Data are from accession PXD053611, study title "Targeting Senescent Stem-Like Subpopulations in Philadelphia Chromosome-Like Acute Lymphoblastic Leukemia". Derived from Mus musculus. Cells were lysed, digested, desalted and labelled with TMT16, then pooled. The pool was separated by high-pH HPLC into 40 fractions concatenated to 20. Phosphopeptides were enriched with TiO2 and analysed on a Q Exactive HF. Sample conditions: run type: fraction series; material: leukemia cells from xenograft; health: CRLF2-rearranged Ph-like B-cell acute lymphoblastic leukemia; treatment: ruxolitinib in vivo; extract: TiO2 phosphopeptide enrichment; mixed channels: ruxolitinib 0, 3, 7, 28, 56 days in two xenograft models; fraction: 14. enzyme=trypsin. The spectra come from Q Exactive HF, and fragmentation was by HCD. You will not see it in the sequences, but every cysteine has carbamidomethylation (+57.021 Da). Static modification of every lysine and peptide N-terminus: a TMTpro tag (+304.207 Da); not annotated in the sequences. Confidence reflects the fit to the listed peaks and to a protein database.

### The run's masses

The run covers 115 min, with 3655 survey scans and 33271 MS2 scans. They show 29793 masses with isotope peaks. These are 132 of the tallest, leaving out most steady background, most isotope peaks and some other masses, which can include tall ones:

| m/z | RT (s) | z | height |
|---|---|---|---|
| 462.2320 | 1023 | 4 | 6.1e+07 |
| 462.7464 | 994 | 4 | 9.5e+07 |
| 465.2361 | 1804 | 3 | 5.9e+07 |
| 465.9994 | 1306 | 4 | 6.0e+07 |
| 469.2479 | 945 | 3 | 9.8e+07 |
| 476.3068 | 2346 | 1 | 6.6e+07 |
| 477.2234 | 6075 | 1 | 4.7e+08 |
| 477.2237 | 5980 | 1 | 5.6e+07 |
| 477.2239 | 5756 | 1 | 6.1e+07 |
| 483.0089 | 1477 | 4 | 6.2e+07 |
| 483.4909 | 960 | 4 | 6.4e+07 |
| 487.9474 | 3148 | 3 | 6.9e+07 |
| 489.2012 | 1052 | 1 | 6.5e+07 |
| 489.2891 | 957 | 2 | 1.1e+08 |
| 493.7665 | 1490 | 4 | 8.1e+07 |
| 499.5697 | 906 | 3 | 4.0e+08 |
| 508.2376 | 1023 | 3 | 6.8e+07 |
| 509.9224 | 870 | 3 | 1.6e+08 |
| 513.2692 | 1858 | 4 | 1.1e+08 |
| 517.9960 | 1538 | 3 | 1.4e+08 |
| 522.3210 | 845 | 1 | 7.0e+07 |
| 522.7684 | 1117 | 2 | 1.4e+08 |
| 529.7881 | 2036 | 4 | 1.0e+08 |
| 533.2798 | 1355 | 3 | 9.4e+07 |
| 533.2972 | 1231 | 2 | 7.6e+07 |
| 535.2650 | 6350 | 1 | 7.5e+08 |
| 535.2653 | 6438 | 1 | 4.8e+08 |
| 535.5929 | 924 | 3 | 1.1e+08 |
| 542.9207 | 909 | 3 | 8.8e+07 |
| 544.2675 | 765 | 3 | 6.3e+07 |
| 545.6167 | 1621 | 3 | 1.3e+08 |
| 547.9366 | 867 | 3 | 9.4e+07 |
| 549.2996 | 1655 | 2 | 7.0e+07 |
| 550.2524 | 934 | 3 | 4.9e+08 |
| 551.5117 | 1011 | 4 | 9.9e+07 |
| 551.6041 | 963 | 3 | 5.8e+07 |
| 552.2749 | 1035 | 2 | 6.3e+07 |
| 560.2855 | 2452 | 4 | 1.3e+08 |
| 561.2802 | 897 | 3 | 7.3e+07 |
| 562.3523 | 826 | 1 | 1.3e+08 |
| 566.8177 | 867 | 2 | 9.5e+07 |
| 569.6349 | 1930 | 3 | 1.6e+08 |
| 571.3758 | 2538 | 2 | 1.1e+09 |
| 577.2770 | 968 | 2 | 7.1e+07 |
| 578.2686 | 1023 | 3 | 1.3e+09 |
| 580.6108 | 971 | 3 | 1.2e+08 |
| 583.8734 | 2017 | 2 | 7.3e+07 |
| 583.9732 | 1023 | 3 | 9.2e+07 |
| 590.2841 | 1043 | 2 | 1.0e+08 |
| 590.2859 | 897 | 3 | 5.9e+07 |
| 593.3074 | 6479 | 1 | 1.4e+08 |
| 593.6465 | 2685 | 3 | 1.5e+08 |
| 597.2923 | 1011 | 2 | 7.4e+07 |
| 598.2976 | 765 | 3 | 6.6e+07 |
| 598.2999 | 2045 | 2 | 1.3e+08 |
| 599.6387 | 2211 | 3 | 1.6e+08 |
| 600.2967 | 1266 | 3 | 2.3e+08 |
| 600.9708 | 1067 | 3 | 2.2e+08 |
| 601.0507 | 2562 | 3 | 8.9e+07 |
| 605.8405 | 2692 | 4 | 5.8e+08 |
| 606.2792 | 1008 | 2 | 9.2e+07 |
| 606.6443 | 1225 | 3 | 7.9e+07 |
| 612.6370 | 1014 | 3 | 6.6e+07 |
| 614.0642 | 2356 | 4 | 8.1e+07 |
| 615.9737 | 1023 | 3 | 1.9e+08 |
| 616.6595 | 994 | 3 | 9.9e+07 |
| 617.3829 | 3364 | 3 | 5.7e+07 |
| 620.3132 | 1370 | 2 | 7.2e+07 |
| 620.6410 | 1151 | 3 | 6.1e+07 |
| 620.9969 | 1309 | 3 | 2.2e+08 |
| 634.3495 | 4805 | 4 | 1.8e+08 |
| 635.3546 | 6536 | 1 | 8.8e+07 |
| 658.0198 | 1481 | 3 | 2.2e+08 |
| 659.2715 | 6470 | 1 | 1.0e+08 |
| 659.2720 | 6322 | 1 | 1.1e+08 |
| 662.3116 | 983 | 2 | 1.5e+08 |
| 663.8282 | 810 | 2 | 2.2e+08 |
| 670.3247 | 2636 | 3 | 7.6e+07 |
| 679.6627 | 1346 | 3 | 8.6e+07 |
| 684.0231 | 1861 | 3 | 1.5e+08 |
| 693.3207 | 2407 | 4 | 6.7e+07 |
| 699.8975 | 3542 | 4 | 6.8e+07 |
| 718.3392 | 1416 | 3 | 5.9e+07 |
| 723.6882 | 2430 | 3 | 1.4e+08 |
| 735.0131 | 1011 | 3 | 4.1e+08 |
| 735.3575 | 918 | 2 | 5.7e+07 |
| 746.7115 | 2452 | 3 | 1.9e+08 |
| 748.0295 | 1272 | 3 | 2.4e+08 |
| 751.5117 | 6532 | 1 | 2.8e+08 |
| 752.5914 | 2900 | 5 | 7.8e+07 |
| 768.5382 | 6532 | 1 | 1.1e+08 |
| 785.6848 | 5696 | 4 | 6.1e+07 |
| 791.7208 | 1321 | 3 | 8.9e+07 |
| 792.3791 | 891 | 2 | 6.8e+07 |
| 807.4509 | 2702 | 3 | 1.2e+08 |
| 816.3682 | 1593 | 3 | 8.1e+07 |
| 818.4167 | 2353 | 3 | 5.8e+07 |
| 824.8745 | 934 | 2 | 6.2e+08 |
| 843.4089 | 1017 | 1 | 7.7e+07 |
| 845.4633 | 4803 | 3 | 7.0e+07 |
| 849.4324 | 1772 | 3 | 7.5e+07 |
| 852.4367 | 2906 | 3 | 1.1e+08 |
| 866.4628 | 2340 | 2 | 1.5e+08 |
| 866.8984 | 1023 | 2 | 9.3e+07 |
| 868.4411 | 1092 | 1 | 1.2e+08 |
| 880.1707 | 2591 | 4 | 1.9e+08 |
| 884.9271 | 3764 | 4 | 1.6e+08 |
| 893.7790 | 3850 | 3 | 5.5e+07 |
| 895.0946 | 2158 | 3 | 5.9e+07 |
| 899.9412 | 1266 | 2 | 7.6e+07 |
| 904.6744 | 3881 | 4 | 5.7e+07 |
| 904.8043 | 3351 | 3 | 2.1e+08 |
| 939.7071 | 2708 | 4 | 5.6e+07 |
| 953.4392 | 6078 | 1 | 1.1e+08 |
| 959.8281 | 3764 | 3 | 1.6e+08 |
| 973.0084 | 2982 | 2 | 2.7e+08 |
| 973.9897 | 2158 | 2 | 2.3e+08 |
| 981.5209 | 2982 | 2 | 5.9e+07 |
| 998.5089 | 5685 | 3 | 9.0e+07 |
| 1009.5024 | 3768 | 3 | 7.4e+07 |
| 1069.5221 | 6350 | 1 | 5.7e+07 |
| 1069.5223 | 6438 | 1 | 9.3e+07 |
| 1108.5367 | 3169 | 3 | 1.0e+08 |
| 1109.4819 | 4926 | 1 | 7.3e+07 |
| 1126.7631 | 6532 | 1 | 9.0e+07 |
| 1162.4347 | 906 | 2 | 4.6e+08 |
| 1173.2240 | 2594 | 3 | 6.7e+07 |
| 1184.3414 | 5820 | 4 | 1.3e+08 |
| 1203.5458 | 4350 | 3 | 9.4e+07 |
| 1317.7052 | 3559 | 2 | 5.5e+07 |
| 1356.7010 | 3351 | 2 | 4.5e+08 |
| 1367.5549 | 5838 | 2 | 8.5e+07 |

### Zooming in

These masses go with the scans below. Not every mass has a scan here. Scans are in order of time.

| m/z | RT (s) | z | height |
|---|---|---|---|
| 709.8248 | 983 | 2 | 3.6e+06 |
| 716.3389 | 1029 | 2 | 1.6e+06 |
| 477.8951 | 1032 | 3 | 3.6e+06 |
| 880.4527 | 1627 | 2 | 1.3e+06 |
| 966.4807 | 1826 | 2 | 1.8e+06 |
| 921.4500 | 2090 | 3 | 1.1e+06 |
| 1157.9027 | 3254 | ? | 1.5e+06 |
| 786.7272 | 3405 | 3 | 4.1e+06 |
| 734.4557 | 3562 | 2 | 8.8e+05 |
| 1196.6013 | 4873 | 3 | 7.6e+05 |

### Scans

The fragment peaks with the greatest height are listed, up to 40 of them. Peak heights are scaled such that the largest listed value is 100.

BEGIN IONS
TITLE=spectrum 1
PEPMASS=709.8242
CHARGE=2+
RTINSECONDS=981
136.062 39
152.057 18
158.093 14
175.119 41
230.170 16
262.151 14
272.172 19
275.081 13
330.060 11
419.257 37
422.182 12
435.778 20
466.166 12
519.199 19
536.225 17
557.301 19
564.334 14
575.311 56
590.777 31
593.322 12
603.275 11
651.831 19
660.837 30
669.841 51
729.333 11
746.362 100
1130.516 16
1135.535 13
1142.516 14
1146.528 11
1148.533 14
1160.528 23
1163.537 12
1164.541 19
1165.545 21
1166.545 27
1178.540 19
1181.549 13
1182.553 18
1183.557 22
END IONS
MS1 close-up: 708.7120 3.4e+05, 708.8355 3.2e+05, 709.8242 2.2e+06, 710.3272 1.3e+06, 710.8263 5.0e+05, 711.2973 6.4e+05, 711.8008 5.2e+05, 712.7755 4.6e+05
Peptide: NSS(+79.97)PLNCSR, 0.90; or NS(+79.97)SPLNCSR, 0.05
Same sequence; the site is what is uncertain.
Peaks accounted for, assuming the first:
746.362 y6
575.311 b3-H3PO4
175.119 y1
419.257 b1
660.837 precursor-H3PO4(2+)
519.199 y4-NH3
536.225 y4
158.093 y1-NH3
262.151 y2
422.182 y3
729.333 y6-NH3

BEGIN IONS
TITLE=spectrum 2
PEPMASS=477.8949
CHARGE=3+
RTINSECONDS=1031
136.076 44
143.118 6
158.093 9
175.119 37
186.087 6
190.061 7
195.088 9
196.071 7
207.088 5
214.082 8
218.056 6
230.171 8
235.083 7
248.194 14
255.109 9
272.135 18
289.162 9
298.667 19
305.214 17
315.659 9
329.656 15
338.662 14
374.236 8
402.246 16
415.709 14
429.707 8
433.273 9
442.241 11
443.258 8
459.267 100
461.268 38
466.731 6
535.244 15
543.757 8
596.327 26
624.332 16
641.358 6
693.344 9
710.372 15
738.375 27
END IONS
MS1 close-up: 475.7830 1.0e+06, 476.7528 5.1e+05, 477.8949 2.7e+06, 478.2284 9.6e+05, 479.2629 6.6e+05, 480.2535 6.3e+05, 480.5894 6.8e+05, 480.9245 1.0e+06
Peptide: S(+79.97)SYNHGLNR, 0.70; or SS(+79.97)YNHGLNR, 0.30
Same sequence; the site is what is uncertain.
Peaks accounted for, assuming the first:
459.267 y4
136.076 immonium Y
461.268 b2-H3PO4
175.119 y1
738.375 b4-H3PO4
596.327 y5
298.667 y5(2+)
272.135 y2-NH3
305.214 intact tag
624.332 b3-H3PO4
402.246 y3
710.372 y6
442.241 y4-NH3
693.344 y6-NH3
158.093 y1-NH3
289.162 y2
195.088 int(HG)
466.731 b6-H3PO4(2+)

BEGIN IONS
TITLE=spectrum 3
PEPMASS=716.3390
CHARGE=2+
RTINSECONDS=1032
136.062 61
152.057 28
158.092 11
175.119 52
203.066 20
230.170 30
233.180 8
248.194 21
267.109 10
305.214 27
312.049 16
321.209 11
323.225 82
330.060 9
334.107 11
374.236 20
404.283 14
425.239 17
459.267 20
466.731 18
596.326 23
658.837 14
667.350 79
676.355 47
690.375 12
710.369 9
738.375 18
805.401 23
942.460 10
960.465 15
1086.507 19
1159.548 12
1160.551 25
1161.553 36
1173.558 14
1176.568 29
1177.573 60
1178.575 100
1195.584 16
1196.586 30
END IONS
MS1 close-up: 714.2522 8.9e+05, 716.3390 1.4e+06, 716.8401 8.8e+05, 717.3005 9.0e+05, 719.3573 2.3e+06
Peptide: S(+79.97)SYNHGLNR, 0.98
Peaks accounted for:
667.350 precursor-H3PO4(2+)
175.119 y1
305.214 intact tag
596.326 y5
459.267 y4
738.375 b4-H3PO4
466.731 b6-H3PO4(2+)
960.465 y8
158.092 y1-NH3
942.460 y8-H2O
710.369 y6

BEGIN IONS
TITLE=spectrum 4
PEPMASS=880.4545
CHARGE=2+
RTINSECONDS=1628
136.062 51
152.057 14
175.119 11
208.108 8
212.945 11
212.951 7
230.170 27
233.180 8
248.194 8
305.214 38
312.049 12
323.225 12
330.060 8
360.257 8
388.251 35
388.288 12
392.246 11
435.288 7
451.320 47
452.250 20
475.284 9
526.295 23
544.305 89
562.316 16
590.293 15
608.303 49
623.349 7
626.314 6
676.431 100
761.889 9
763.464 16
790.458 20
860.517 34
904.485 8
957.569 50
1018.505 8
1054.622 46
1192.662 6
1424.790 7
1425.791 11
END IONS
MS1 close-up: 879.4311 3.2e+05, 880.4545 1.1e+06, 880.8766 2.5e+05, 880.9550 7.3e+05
Peptide: M(+15.99)SS(+79.97)PPPSPQK, 0.90; or M(+15.99)S(+79.97)SPPPSPQK, 0.05
Same sequence; the site is what is uncertain.
Peaks accounted for, assuming the first:
676.431 y3
957.569 y6
608.303 b3-H3PO4
451.320 y1
1054.622 y7
305.214 intact tag
860.517 y5
452.250 b1
763.464 y4
475.284 b2-CH4SO

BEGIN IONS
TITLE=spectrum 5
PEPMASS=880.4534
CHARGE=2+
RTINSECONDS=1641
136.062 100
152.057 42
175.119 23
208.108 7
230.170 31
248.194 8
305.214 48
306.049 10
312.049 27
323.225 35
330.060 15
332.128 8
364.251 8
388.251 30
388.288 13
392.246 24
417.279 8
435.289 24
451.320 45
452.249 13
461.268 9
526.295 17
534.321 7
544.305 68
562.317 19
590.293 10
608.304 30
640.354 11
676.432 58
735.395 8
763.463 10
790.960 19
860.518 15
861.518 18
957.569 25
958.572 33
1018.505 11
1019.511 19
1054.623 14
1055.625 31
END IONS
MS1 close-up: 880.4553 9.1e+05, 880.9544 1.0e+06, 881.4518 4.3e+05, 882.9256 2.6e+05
Same precursor as scan 4 and at about the same time. Recurring here: scan 4's b1, y1, y3, y4, y5, y6 and y7.
Peptide: M(+15.99)SS(+79.97)PPPSPQK, 0.85; or M(+15.99)S(+79.97)SPPPSPQK, 0.10
Same sequence; the site is what is uncertain.
Peaks accounted for, assuming the first:
676.432 y3
305.214 intact tag
451.320 y1
608.304 b3-H3PO4
957.569 y6
860.518 y5
1054.623 y7
452.249 b1
763.463 y4

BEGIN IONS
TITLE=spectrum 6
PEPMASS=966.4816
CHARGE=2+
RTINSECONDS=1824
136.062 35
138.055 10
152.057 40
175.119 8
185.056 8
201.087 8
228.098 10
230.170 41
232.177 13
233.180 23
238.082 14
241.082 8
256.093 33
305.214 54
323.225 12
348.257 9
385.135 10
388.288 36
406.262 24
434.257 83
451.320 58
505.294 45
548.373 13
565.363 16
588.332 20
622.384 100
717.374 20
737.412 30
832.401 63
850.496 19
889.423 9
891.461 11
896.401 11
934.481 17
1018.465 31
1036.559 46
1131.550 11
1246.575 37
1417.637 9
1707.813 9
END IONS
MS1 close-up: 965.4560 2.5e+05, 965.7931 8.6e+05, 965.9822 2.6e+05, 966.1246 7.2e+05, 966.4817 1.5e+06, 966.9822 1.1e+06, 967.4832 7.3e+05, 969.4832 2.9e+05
Peptide: EAM(+15.99)EDGEIDGNK, 0.99
Peaks accounted for:
622.384 y3
434.257 b1
832.401 b5-CH4SO
451.320 y1
305.214 intact tag
1036.559 y7
505.294 b2
1246.575 b9-CH4SO
1018.465 b7-CH4SO
737.412 y4
406.262 a1
588.332 b3-CH4SO
717.374 b4-CH4SO
850.496 y5
934.481 precursor-CH4SO(2+)
565.363 y2
1131.550 b8-CH4SO
896.401 b5
1417.637 b11-CH4SO
889.423 b6-CH4SO

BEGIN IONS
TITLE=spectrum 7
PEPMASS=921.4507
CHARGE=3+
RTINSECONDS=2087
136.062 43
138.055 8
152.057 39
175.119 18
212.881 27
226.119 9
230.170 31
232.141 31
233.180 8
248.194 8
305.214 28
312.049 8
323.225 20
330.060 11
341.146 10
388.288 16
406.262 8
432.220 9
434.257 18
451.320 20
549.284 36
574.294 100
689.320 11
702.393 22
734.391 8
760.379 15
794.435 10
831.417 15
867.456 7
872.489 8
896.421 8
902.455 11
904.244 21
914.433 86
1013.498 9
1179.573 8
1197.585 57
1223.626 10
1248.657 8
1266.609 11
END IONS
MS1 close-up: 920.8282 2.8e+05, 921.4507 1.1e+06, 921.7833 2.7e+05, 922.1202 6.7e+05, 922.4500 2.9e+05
Peptide: EDM(+15.99)QAAKS(+79.97)PSVPQDAAAEGR, 0.99
Peaks accounted for:
574.294 y6
914.433 y9
1197.585 y12
549.284 b2
232.141 y2
305.214 intact tag
175.119 y1
434.257 b1
760.379 b4-CH4SO
831.417 b5-CH4SO
902.455 b6-CH4SO
689.320 y7
1266.609 y13-H3PO4
341.146 int(PQD)
432.220 y4
226.119 int(PQ)
1013.498 y10
406.262 a1
734.391 b8-H3PO4(2+)
1179.573 y12-H2O
896.421 y9-H2O

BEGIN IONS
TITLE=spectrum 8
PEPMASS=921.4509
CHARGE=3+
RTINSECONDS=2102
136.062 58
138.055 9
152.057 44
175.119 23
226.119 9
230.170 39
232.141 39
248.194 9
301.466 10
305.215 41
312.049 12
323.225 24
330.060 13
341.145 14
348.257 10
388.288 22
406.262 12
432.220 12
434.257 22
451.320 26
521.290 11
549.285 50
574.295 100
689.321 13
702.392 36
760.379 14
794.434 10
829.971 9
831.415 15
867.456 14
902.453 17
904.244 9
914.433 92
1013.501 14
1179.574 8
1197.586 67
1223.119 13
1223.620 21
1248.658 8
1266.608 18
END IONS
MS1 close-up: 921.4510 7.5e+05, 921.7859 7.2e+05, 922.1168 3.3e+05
Same precursor as scan 7 and at about the same time. The peaks in common include that scan's y1, y2, y4, y6, y7, y9, y10 and y12.
Peptide: EDM(+15.99)QAAKS(+79.97)PSVPQDAAAEGR, 0.98
Peaks accounted for:
574.295 y6
914.433 y9
1197.586 y12
549.285 b2
305.215 intact tag
232.141 y2
175.119 y1
434.257 b1
1266.608 y13-H3PO4
902.453 b6-CH4SO
831.415 b5-CH4SO
341.145 int(PQD)
760.379 b4-CH4SO
1013.501 y10
689.321 y7
432.220 y4
406.262 a1
521.290 a2
226.119 int(PQ)
1179.574 y12-H2O

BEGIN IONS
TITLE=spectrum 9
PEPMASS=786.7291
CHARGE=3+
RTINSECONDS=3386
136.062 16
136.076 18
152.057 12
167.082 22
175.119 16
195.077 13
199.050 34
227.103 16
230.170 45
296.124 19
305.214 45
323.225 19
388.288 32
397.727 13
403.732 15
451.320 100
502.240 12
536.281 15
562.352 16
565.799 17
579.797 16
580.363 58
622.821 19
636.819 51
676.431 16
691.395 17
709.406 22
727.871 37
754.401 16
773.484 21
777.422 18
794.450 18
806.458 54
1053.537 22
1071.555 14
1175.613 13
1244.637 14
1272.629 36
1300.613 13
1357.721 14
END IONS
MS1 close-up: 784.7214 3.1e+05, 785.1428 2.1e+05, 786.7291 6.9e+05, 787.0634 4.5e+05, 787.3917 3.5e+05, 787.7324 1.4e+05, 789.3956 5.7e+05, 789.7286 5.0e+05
Peptide: RFGEYNSNIS(+79.97)PEEK, 0.99
Peaks accounted for:
451.320 y1
580.363 y2
806.458 y4
636.819 b8(2+)
305.214 intact tag
727.871 b10-H3PO4(2+)
1272.629 b8
709.406 y3
1053.537 b6-H2O
777.422 b4-NH3
136.076 immonium Y
794.450 b4
691.395 y3-H2O
562.352 y2-H2O
579.797 b7(2+)
227.103 int(PE)
536.281 b6(2+)
403.732 y4(2+)
1244.637 a8
1071.555 b6
397.727 b4(2+)

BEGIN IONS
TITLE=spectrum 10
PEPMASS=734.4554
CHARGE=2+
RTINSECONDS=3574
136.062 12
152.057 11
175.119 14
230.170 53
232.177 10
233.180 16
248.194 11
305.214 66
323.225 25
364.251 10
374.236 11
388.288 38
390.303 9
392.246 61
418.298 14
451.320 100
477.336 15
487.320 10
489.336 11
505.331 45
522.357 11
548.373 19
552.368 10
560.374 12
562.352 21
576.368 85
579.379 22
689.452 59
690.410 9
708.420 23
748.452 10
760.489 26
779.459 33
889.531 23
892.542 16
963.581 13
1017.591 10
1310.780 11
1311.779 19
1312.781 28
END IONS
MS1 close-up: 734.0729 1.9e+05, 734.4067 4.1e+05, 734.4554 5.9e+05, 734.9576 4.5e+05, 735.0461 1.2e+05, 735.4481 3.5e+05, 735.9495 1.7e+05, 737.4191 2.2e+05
Peptide: SLALAQEK, 0.70
Peaks accounted for:
451.320 y1
576.368 b3
305.214 intact tag
392.246 b1
689.452 b4
505.331 b2
779.459 y4
760.489 b5
708.420 y3
562.352 y2-H2O
548.373 a3
892.542 y5
477.336 a2
963.581 y6
487.320 b2-H2O
1017.591 b7
364.251 a1
690.410 y3-H2O

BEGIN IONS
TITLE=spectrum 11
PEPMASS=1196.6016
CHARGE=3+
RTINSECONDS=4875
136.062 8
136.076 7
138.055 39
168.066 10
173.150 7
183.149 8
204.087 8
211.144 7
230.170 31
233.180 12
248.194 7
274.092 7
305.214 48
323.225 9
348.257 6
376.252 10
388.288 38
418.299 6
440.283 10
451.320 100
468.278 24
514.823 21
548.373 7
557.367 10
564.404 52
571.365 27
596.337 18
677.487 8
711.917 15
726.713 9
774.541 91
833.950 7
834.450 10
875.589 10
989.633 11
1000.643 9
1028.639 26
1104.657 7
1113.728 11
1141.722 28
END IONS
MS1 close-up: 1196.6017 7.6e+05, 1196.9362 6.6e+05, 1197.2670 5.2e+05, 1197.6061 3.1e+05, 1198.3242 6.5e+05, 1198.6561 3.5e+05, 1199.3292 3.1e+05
Peptide: YQKLPS(+79.97)DEDESGTEESDNTPLLK, 0.98
Peaks accounted for:
451.320 y1
774.541 y4
564.404 y2
305.214 intact tag
1141.722 b4
571.365 b4(2+)
1028.639 b3
468.278 b1
514.823 b3(2+)
596.337 b2
711.917 b7-H3PO4(2+)
1113.728 a4
989.633 y6
875.589 y5
834.450 b9-H3PO4(2+)+i
440.283 a1
1000.643 a3
677.487 y3
183.149 int(LP-CO)
136.076 immonium Y
833.950 b9-H3PO4(2+)
1104.657 y7
211.144 int(LP)

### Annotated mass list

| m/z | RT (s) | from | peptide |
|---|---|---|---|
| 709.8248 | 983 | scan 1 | NSS(+79.97)PLNCSR (site uncertain) |
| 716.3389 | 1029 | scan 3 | S(+79.97)SYNHGLNR |
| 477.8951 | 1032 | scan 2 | S(+79.97)SYNHGLNR (site uncertain) |
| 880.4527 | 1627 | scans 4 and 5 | M(+15.99)SS(+79.97)PPPSPQK (site uncertain) |
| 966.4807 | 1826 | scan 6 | EAM(+15.99)EDGEIDGNK |
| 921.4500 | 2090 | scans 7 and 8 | EDM(+15.99)QAAKS(+79.97)PSVPQDAAAEGR |
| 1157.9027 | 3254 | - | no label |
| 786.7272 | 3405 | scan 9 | RFGEYNSNIS(+79.97)PEEK |
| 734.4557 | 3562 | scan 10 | SLALAQEK (uncertain) |
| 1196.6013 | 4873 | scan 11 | YQKLPS(+79.97)DEDESGTEESDNTPLLK |